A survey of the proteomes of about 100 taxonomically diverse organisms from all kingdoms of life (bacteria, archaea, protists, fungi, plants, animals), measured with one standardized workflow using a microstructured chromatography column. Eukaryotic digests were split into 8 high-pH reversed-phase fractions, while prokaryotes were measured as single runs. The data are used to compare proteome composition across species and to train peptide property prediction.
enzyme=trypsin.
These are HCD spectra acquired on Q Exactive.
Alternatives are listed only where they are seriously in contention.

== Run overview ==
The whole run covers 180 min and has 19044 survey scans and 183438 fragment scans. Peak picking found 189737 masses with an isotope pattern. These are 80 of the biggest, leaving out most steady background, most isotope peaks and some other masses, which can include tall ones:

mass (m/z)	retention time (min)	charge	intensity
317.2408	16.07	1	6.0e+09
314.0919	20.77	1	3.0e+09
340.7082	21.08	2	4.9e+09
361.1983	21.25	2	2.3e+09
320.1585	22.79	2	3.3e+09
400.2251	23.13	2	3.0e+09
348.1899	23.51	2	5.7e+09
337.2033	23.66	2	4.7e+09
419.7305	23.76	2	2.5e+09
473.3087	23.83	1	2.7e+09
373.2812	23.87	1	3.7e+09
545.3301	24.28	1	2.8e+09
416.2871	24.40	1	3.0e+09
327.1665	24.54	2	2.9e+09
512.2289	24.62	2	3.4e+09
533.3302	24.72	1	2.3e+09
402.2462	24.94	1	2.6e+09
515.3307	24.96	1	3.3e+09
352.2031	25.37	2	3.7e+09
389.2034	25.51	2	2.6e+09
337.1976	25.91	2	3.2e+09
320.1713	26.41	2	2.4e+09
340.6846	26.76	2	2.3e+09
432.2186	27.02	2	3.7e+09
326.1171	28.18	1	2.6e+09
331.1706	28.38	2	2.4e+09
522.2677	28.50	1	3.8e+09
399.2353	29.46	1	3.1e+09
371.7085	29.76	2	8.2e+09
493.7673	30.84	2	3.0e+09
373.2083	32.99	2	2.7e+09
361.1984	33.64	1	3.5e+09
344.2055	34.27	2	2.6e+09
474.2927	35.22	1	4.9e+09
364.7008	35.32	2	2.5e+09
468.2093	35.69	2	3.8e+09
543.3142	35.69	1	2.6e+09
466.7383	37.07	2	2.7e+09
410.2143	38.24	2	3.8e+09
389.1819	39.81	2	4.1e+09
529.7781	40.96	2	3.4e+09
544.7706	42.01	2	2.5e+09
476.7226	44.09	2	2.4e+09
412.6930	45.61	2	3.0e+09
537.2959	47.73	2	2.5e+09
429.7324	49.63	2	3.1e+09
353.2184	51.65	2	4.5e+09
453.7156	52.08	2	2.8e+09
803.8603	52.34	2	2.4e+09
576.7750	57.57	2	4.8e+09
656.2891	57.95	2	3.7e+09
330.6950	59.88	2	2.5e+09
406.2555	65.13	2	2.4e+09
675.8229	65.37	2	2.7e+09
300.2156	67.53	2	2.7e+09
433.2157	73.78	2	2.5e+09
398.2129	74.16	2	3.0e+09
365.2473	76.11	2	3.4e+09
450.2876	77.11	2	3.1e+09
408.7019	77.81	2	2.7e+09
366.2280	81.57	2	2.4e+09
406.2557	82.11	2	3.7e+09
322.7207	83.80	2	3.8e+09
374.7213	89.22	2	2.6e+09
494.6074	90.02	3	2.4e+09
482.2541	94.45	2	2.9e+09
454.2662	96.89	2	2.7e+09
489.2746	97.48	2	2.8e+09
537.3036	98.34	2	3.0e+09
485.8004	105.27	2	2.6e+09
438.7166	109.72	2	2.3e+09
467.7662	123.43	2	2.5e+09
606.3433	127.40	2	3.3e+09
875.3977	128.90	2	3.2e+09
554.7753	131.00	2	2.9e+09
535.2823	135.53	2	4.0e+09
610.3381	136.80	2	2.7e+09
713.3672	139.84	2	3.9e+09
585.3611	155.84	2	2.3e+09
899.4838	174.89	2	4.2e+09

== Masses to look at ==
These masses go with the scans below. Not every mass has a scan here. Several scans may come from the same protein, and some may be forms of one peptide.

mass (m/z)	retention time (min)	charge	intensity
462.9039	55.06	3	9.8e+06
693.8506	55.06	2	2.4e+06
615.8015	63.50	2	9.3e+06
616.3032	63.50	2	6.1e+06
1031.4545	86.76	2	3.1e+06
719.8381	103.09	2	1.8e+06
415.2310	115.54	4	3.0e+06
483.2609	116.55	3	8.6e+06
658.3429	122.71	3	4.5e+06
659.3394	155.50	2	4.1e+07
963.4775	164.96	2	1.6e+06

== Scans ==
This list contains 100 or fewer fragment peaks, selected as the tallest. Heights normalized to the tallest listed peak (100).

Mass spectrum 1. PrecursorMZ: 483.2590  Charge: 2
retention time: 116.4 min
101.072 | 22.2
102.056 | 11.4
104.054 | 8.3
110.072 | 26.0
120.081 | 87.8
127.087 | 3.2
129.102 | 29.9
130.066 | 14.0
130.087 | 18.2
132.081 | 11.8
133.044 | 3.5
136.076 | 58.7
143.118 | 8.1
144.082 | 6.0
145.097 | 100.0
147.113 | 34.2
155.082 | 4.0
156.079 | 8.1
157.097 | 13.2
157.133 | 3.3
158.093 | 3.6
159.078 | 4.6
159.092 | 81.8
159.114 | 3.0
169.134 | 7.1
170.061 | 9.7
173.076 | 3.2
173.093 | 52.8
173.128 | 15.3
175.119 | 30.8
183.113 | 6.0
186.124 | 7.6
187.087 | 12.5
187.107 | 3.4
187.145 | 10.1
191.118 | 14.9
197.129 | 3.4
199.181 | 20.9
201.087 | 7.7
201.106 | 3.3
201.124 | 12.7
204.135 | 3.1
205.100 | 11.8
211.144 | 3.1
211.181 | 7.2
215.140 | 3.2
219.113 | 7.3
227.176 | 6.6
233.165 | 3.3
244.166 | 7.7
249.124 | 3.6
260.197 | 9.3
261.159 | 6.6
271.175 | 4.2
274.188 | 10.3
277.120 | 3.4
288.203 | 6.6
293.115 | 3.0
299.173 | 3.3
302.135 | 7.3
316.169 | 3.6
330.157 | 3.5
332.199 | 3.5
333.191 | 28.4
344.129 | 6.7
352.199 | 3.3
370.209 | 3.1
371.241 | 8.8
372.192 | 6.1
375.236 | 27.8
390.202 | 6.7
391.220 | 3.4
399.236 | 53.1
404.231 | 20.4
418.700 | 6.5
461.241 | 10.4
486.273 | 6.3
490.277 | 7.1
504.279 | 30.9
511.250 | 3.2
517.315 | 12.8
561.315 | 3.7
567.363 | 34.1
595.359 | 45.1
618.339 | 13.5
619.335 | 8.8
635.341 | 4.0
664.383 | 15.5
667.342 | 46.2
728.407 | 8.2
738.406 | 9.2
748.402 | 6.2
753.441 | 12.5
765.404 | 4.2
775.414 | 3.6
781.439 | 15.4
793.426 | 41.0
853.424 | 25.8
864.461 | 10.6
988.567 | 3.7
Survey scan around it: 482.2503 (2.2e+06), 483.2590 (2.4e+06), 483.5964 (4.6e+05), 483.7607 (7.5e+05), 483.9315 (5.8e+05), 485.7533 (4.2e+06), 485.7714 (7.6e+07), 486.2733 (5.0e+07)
Sequence: TAEFLAWK (99%)
Peak annotations: 102.06 -> Imm-E, 120.08 -> Imm-F, 129.10 -> y1-H2O, 130.09 -> y1-NH3, 145.10 -> a2, 147.11 -> y1, 155.08 -> b2-H2O, 159.09 -> Imm-W, 173.09 -> b2, 302.14 -> b3, 316.17 -> y2-NH3, 332.20 -> internal-FLA, 333.19 -> y2, 372.19 -> internal-EFL-H2O, 390.20 -> internal-EFL, 404.23 -> y3, 461.24 -> internal-AEFL, 517.32 -> y4, 664.38 -> y5, 775.41 -> y6-H2O, 793.43 -> y6, 864.46 -> y7

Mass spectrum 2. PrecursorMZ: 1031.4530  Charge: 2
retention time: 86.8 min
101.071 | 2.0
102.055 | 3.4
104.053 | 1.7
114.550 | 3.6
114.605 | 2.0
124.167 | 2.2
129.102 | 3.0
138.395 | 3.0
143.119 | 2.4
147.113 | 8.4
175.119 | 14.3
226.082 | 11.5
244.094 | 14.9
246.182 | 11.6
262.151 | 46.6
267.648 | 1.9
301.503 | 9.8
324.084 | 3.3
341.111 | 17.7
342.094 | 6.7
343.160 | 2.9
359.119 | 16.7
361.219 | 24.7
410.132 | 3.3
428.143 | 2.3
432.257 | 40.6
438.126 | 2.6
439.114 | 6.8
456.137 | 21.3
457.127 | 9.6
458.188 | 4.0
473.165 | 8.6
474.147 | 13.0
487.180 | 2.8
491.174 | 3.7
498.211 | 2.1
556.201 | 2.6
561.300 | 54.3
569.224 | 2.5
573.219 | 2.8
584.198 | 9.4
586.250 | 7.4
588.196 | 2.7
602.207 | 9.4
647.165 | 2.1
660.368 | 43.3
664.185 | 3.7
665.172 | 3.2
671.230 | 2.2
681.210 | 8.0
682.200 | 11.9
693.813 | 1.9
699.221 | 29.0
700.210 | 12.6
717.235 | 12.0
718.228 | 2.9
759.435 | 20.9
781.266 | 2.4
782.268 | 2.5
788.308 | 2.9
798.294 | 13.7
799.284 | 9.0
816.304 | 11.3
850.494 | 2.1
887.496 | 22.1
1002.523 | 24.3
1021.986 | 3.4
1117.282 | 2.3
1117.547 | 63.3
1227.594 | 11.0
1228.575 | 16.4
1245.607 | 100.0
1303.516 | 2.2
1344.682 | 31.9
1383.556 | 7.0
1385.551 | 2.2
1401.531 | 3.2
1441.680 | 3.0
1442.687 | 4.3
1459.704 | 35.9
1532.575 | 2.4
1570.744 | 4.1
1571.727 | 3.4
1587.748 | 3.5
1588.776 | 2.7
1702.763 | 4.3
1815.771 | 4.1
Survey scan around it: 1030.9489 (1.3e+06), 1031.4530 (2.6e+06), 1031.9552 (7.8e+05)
Sequence: ENDDQDVQDDQVVEAVSR picked at isotope +1 (99%)
Peak annotations: 101.07 -> Imm-Q, 102.06 -> a1, 175.12 -> y1, 226.08 -> b2-H2O, 244.09 -> b2, 262.15 -> y2, 341.11 -> b3-H2O, 342.09 -> b3-NH3, 343.16 -> internal-QDV, 359.12 -> b3, 361.22 -> y3, 432.26 -> y4, 456.14 -> b4-H2O, 457.13 -> b4-NH3, 458.19 -> internal-DQDV, 473.17 -> internal-NDDQ, 474.15 -> b4, 487.18 -> internal-QDDQ, 561.30 -> y5, 584.20 -> b5-H2O, 602.21 -> b5, 660.37 -> y6, 699.22 -> b6-H2O, 700.21 -> b6-NH3, 717.24 -> b6, 759.44 -> y7, 788.31 -> a7, 798.29 -> b7-H2O, 799.28 -> b7-NH3, 816.30 -> b7, 887.50 -> y8, 1002.52 -> y9, 1117.55 -> y10, 1227.59 -> y11-H2O, 1228.58 -> y11-NH3, 1245.61 -> y11, 1344.68 -> y12, 1401.53 -> b12, 1441.68 -> y13-H2O, 1442.69 -> y13-NH3, 1459.70 -> y13, 1570.74 -> y14-NH3, 1587.75 -> y14

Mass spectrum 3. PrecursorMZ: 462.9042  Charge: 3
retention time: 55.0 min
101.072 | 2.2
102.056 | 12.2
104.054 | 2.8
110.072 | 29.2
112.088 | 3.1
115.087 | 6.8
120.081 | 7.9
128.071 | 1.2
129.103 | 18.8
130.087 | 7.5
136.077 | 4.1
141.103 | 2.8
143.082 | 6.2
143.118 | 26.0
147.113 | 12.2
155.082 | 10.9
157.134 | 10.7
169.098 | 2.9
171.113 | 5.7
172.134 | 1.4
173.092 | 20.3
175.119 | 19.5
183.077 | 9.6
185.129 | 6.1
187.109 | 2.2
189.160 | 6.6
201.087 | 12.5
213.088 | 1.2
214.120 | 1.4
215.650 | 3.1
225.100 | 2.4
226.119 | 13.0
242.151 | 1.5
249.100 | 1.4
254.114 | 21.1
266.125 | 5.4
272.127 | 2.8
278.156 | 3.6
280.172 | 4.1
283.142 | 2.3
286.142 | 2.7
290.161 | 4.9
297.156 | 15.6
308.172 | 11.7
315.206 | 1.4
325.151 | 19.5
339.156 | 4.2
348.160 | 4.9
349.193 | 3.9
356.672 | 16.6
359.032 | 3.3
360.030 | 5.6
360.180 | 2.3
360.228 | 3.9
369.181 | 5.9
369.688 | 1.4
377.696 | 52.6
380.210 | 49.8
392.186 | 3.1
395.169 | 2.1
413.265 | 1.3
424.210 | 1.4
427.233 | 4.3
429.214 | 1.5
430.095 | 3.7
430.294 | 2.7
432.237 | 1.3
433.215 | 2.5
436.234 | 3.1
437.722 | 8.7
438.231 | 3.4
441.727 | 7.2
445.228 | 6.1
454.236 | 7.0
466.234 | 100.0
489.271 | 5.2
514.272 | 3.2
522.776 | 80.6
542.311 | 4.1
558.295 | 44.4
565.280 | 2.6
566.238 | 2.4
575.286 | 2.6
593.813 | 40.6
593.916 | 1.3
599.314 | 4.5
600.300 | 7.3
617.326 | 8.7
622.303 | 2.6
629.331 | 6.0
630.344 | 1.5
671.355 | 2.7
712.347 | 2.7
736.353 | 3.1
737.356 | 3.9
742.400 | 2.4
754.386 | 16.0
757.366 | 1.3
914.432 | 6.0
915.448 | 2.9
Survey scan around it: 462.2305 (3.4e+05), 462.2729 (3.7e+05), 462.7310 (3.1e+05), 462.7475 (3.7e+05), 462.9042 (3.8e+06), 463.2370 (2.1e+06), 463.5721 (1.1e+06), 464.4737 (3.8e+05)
Sequence: EAAALGDAEEVRR (99%)
Peak annotations: 102.06 -> a1, 112.09 -> Imm-R-NH3, 115.09 -> internal-AA-CO, 143.08 -> internal-AA, 143.12 -> internal-LG-CO, 157.13 -> internal-AL-CO, 171.11 -> internal-LG, 173.09 -> a2, 175.12 -> y1, 183.08 -> b2-H2O, 185.13 -> internal-AL, 201.09 -> b2, 214.12 -> internal-AAA, 215.65 -> y3^2, 242.15 -> internal-ALG, 254.11 -> b3-H2O, 272.13 -> b3, 280.17 -> y4^2, 286.14 -> internal-LGD, 325.15 -> b4-H2O, 380.21 -> y6^2, 413.27 -> y3-NH3, 429.21 -> y7-NH3^2, 430.29 -> y3, 437.72 -> y7^2, 438.23 -> b5-H2O, 466.23 -> y8^2, 522.78 -> y9^2, 542.31 -> y4-NH3, 558.30 -> y10^2, 593.81 -> y11^2, 629.33 -> y12^2, 914.43 -> y8-NH3

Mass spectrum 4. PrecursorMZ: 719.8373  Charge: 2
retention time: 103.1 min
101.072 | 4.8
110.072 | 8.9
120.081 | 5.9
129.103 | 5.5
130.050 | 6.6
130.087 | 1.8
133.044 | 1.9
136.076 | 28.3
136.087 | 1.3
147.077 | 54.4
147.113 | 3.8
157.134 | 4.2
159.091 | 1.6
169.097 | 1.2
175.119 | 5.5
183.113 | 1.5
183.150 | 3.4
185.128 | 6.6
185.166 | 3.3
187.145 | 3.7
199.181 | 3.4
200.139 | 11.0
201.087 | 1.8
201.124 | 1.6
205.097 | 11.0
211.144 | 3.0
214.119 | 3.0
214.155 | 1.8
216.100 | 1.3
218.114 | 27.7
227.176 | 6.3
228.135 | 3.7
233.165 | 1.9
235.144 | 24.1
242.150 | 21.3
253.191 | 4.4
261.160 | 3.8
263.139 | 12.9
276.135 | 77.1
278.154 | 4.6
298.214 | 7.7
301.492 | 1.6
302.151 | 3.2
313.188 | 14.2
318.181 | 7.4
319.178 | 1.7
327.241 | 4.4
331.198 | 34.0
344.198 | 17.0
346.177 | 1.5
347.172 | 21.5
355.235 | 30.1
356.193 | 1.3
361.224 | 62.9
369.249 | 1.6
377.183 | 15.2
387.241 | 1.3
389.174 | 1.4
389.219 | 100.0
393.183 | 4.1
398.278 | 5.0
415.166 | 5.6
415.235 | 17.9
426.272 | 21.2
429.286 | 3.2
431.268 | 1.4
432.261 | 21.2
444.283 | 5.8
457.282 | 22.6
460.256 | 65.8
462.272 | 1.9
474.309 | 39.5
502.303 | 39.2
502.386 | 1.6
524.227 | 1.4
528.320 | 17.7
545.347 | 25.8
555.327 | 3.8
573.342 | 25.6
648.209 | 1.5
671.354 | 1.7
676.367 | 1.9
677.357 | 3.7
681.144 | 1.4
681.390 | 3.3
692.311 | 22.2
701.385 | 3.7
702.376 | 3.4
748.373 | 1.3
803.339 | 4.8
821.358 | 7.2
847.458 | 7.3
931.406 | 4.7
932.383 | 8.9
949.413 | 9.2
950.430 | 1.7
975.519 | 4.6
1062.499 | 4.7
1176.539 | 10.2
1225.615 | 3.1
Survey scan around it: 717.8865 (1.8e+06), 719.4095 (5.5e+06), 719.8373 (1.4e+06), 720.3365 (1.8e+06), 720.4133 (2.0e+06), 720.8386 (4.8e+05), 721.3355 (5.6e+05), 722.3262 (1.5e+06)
Sequence: YVNIQEPAMDMK (90%)
Peak annotations: 101.07 -> Imm-Q, 129.10 -> y1-H2O, 130.09 -> y1-NH3, 136.08 -> Imm-Y, 147.11 -> y1, 235.14 -> a2, 263.14 -> b2, 278.15 -> y2, 377.18 -> b3, 393.18 -> y3, 524.23 -> y4, 692.31 -> y6, 803.34 -> y7-H2O, 821.36 -> y7, 931.41 -> y8-H2O, 932.38 -> y8-NH3, 949.41 -> y8, 1062.50 -> y9, 1176.54 -> y10

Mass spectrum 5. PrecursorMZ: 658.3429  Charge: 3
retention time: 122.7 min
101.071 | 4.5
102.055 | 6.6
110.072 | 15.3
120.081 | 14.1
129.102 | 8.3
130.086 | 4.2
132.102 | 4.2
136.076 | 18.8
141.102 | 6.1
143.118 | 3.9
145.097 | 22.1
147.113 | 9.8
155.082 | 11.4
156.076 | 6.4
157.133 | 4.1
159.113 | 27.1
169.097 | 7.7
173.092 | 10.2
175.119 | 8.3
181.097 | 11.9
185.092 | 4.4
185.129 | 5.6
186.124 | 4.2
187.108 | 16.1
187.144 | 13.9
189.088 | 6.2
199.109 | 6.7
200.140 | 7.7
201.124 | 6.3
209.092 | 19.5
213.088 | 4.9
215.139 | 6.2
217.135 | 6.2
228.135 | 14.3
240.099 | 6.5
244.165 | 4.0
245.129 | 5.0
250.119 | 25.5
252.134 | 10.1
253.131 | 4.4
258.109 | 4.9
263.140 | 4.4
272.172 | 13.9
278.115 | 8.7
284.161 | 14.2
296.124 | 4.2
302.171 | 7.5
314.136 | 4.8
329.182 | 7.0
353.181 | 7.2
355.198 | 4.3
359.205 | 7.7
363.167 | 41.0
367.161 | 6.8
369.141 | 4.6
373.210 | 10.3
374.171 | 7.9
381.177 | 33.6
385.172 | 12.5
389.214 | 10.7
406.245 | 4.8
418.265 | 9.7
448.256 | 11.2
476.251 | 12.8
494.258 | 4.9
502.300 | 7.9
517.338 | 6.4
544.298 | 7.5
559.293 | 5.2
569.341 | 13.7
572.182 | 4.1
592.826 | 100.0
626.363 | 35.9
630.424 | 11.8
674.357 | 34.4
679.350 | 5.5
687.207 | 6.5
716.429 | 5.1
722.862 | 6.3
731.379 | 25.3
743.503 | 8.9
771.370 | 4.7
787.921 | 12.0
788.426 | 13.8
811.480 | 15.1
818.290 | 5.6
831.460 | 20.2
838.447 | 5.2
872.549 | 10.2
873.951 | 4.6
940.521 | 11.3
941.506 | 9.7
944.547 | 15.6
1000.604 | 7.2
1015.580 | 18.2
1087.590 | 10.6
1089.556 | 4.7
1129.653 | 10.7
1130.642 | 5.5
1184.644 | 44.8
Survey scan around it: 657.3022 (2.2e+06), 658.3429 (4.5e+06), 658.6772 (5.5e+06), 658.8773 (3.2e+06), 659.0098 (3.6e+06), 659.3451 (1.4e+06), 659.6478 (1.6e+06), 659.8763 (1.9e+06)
Sequence: EPATINYPFEK[Carbamidomethyl]GPLSPR (90%)
Peak annotations: 102.06 -> a1, 120.08 -> Imm-F, 136.08 -> Imm-Y, 141.10 -> internal-PA-CO, 145.10 -> internal-AT-CO, 155.08 -> internal-GP, 169.10 -> internal-PA, 173.09 -> internal-AT, 175.12 -> y1, 185.09 -> internal-SP, 187.14 -> internal-TI-CO, 199.11 -> a2, 201.12 -> internal-LS, 209.09 -> b2-H2O, 215.14 -> internal-TI, 217.14 -> internal-PF-CO, 228.14 -> y4-NH3^2, 245.13 -> internal-PF, 250.12 -> internal-NY-CO, 272.17 -> y2, 278.12 -> internal-NY, 329.18 -> internal-TIN, 355.20 -> internal-GPLS, 359.21 -> y3, 374.17 -> internal-PFE, 381.18 -> b4-H2O, 406.25 -> y7^2, 494.26 -> b5-H2O, 544.30 -> y9^2, 559.29 -> internal-PFEK[Carbamidomethyl], 569.34 -> y5, 592.83 -> y10^2, 626.36 -> y6, 674.36 -> y11^2, 722.86 -> y12-NH3^2, 731.38 -> y12^2, 771.37 -> b7-H2O, 787.92 -> y13^2, 788.43 -> y13^2 isotope, 811.48 -> y7, 838.45 -> y14^2, 940.52 -> y8, 1087.59 -> y9, 1184.64 -> y10

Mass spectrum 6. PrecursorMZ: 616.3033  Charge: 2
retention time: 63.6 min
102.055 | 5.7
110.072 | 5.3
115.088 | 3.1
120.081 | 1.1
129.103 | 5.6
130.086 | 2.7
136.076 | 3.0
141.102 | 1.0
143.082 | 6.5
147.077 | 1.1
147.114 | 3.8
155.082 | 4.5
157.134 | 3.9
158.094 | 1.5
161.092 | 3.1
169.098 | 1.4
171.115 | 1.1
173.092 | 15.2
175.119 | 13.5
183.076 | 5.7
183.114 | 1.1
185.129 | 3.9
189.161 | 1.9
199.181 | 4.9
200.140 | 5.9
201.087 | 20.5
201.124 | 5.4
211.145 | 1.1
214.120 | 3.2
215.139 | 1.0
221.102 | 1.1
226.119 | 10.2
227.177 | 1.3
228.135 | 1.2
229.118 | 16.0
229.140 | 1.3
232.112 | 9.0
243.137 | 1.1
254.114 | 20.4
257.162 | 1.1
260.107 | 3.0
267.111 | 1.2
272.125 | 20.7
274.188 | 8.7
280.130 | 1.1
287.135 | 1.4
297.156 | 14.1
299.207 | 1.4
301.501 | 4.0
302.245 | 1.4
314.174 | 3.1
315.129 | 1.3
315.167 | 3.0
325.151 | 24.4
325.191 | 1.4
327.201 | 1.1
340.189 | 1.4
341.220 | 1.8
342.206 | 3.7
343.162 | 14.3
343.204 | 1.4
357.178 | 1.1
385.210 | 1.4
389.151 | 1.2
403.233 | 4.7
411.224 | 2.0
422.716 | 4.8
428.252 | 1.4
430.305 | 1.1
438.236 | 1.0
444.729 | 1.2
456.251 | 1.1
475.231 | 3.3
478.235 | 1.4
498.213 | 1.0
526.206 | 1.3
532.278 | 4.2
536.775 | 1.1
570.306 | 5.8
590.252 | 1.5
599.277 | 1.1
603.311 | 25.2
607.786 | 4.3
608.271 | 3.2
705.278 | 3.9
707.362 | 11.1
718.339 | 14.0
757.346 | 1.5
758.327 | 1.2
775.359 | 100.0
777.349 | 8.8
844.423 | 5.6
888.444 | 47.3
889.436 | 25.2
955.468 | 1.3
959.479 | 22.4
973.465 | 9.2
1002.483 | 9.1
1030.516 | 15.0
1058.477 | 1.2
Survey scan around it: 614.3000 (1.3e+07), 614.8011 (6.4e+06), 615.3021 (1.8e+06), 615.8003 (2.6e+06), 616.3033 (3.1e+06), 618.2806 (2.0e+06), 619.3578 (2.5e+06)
Sequence: EAAALGDAEEVR picked at isotope +1 (99%)
Peak annotations: 102.06 -> a1, 115.09 -> internal-AA-CO, 143.08 -> internal-AA, 157.13 -> internal-AL-CO, 158.09 -> y1-NH3, 171.12 -> internal-LG, 173.09 -> a2, 175.12 -> y1, 183.08 -> b2-H2O, 185.13 -> internal-AL, 201.09 -> b2, 201.12 -> internal-EV-CO, 214.12 -> internal-AAA, 229.12 -> internal-EV, 254.11 -> b3-H2O, 257.16 -> y2-NH3, 272.13 -> b3, 274.19 -> y2, 315.17 -> a4, 325.15 -> b4-H2O, 327.20 -> internal-AAAL, 343.16 -> b4, 357.18 -> internal-ALGD, 403.23 -> y3, 428.25 -> a5, 438.24 -> b5-H2O, 444.73 -> y8^2, 456.25 -> b5, 532.28 -> y4, 603.31 -> y5, 718.34 -> y6, 757.35 -> y7-H2O, 758.33 -> y7-NH3, 775.36 -> y7, 888.44 -> y8, 959.48 -> y9, 1030.52 -> y10

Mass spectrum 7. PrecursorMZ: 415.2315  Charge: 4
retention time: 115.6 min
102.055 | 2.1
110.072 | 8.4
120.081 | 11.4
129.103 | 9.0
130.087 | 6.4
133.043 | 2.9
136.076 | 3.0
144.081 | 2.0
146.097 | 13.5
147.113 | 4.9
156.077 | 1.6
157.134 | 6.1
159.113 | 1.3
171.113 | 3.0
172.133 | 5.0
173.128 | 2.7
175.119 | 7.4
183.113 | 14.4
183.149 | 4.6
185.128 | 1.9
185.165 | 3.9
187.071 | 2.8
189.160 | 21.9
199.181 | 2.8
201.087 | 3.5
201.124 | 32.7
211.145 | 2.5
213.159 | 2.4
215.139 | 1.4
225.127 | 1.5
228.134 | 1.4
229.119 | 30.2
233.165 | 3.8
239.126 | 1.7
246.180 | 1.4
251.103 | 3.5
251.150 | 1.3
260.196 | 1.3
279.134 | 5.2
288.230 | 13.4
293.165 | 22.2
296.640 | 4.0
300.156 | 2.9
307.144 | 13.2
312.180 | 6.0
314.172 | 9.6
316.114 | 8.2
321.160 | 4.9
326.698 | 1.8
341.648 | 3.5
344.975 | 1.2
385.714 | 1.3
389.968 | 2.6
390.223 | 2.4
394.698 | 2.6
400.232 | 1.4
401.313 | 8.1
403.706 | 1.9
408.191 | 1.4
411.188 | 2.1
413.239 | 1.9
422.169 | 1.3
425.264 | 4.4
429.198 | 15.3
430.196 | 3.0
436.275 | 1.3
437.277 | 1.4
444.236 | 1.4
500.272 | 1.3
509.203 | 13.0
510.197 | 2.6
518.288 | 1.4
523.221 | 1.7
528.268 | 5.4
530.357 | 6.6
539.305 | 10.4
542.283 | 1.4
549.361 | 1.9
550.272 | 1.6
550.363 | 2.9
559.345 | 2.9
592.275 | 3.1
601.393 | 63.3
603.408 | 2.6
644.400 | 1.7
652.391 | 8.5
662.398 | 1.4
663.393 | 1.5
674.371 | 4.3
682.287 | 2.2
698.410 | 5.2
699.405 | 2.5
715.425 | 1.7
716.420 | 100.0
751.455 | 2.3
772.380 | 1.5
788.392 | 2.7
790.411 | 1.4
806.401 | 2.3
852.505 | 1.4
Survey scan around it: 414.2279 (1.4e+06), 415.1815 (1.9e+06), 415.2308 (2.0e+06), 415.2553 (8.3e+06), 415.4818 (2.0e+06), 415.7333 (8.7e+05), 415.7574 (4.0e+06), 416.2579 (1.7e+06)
Sequence: TPLEHDLTVLNIHR (90%)
Peak annotations: 102.06 -> Imm-E, 110.07 -> Imm-H, 171.11 -> a2, 175.12 -> y1, 312.18 -> y2, 326.70 -> y5^2, 389.97 -> y13^4, 390.22 -> y13^4 isotope, 394.70 -> b7-H2O^2, 403.71 -> b7^2, 425.26 -> y3, 539.31 -> y4, 652.39 -> y5, 751.46 -> y6, 788.39 -> b7-H2O, 806.40 -> b7, 852.51 -> y7

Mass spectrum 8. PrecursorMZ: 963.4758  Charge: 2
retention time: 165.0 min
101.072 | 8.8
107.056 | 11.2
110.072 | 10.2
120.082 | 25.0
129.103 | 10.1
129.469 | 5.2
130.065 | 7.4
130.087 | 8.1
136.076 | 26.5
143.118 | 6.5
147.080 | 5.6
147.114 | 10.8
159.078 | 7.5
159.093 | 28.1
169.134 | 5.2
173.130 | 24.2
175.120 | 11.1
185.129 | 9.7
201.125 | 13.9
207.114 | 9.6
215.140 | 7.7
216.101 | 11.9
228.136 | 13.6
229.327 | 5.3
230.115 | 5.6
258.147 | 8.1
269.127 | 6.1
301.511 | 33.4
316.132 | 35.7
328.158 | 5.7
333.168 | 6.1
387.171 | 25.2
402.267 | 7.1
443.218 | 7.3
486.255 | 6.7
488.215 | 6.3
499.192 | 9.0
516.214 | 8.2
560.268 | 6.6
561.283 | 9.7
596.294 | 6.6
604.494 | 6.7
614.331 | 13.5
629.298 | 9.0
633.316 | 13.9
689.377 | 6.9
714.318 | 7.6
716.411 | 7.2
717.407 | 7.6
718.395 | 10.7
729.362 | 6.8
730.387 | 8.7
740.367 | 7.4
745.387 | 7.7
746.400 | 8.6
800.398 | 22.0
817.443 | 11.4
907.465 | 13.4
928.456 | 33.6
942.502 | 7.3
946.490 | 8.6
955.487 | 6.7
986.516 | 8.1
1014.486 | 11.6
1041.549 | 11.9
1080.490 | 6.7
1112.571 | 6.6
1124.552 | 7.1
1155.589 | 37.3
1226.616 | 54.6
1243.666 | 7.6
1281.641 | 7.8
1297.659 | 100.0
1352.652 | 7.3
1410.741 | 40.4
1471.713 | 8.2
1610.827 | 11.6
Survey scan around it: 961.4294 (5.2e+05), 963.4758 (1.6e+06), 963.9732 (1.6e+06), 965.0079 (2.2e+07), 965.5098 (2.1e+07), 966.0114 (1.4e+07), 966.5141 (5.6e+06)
Sequence: WEAEIAANIQADYLYR (99%)
Peak annotations: 101.07 -> Imm-Q, 136.08 -> Imm-Y, 159.09 -> Imm-W, 175.12 -> y1, 185.13 -> internal-IA, 228.14 -> internal-NI, 316.13 -> b2, 387.17 -> b3, 443.22 -> internal-EAEI, 488.22 -> a4, 516.21 -> b4, 614.33 -> y4, 629.30 -> b5, 729.36 -> y5, 800.40 -> y6, 928.46 -> y7, 1041.55 -> y8, 1155.59 -> y9, 1226.62 -> y10, 1297.66 -> y11, 1410.74 -> y12, 1610.83 -> y14

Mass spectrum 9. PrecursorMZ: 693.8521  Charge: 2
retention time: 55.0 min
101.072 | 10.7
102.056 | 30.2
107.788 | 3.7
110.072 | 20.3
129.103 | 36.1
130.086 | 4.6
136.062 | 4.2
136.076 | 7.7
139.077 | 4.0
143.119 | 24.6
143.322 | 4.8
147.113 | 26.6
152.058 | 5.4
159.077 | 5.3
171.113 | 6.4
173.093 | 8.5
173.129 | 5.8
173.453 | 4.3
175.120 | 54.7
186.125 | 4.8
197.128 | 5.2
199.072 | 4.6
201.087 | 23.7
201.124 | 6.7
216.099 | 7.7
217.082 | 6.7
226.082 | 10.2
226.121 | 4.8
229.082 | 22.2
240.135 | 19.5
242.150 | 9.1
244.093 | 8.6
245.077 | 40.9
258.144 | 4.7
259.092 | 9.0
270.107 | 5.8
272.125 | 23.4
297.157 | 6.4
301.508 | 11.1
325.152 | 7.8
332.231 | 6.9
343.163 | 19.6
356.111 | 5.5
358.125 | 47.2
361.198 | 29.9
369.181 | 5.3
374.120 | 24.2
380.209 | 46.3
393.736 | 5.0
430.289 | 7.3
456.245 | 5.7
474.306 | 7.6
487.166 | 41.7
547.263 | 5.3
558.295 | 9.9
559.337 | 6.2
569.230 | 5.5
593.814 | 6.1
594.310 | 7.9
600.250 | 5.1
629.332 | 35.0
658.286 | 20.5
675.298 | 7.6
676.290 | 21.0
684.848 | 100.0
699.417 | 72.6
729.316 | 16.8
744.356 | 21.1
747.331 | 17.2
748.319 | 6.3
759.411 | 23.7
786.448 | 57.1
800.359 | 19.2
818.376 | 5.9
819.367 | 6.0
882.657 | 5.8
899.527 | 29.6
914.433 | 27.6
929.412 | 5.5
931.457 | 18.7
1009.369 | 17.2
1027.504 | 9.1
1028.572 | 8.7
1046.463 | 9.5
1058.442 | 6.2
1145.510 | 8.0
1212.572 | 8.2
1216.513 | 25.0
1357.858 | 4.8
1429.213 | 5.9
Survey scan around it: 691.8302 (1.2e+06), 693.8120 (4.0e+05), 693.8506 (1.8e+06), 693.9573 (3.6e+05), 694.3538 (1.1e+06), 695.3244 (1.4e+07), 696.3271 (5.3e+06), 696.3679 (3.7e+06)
Same neutral mass as scan 3, at another charge and at about the same time. Recurring here: that scan's b2, b3, y1, y3, y6^2, y10^2, y11^2 and y12^2.
Sequence: EAAALGDAEEVRR (99%)
Peak annotations: 102.06 -> a1, 173.09 -> a2, 175.12 -> y1, 201.09 -> b2, 242.15 -> internal-ALG, 244.09 -> internal-GDA, 272.13 -> b3, 325.15 -> b4-H2O, 343.16 -> b4, 380.21 -> y6^2, 430.29 -> y3, 456.25 -> b5, 558.30 -> y10^2, 559.34 -> y4, 593.81 -> y11^2, 629.33 -> y12^2, 684.85 -> parent-H2O^2, 759.41 -> y6, 914.43 -> y8-NH3, 931.46 -> y8

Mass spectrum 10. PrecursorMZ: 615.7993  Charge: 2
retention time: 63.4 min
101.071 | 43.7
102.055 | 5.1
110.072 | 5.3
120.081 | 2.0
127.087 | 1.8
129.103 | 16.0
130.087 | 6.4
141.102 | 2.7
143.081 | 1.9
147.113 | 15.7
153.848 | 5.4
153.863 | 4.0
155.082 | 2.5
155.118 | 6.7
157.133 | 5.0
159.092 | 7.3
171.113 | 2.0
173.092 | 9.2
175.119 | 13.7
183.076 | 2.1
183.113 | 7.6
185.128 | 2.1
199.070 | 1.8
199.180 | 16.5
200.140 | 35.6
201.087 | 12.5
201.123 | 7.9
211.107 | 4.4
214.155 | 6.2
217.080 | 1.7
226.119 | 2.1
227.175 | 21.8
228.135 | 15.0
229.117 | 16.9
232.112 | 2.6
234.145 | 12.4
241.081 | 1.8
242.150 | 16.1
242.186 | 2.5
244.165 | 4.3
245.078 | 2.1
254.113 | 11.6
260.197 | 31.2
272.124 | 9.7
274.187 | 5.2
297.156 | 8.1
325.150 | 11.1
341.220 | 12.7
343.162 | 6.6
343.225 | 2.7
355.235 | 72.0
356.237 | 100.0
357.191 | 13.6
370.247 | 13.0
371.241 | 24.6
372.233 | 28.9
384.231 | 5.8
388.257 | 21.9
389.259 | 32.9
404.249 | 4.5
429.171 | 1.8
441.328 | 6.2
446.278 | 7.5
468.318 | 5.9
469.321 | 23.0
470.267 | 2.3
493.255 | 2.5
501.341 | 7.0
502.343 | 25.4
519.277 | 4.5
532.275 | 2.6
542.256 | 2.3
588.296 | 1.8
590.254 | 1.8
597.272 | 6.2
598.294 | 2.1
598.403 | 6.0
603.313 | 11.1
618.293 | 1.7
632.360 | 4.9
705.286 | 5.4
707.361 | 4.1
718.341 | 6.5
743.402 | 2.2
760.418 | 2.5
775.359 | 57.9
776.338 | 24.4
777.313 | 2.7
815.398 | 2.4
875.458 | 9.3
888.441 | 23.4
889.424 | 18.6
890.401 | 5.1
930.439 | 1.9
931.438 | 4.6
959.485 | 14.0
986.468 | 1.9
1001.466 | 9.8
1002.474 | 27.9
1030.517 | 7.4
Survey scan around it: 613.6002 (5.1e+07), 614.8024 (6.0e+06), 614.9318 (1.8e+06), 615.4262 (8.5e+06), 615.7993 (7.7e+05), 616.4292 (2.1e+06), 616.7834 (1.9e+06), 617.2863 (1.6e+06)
Against scan 9, the neutral mass is about 156.11 Da lighter. The peaks in common include that scan's b2, b3, b4 and y1. Moved by the same mass: scan 9's y3 to 274.19 (y2 here), y6 to 603.31 (y5 here), y8 to 775.36 (y7 here).
Sequence: EAAALGDAEEVR (99%)
Peak annotations: 102.06 -> a1, 173.09 -> a2, 175.12 -> y1, 183.08 -> b2-H2O, 201.09 -> b2, 254.11 -> b3-H2O, 272.12 -> b3, 274.19 -> y2, 325.15 -> b4-H2O, 343.16 -> b4, 532.28 -> y4, 603.31 -> y5, 718.34 -> y6, 775.36 -> y7, 888.44 -> y8, 959.49 -> y9, 1030.52 -> y10
Likely co-fragmented peptide: LNQDQLDAVSK, 2+, precursor 615.82. Ions: 147.11 -> y1, 228.14 -> b2, 234.15 -> y2, 404.25 -> y4, 519.28 -> y5, 632.36 -> y6, 760.42 -> y7

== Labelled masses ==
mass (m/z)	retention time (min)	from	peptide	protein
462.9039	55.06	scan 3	EAAALGDAEEVRR	ANKRD40
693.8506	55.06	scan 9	EAAALGDAEEVRR	ANKRD40
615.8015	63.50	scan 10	EAAALGDAEEVR	ANKRD40
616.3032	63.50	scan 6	EAAALGDAEEVR picked at isotope +1	ANKRD40
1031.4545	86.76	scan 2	ENDDQDVQDDQVVEAVSR picked at isotope +1	TXNDC16
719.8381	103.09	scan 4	YVNIQEPAMDMK	NDUFS8
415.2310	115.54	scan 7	TPLEHDLTVLNIHR	TXNDC16
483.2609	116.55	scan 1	TAEFLAWK	TXNDC16
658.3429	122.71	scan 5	EPATINYPFEK[Carbamidomethyl]GPLSPR	NDUFS8 (or a close relative)
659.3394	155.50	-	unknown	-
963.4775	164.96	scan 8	WEAEIAANIQADYLYR	NDUFS8

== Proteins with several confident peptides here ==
- Scans 1, 2 and 7: 3 peptides of Thioredoxin domain containing 16 (TXNDC16, A0A8V0YXL3). These scans cover residues 234-247, 294-301 and 376-393 of its 839 residues.
- Scans 3, 6, 9 and 10: 2 peptides of Ankyrin repeat domain 40 (ANKRD40, A0A8V1ALE9). These scans cover residues 12-24 of its 351 residues.
- Scans 4, 5 and 8: 3 peptides of NADH dehydrogenase [ubiquinone] iron-sulfur protein 8, mitochondrial (NDUFS8, A0A8V0ZIP4). These scans cover residues 70-81, 110-126 and 227-242 of its 242 residues. 1 of the peptides could also come from a close relative.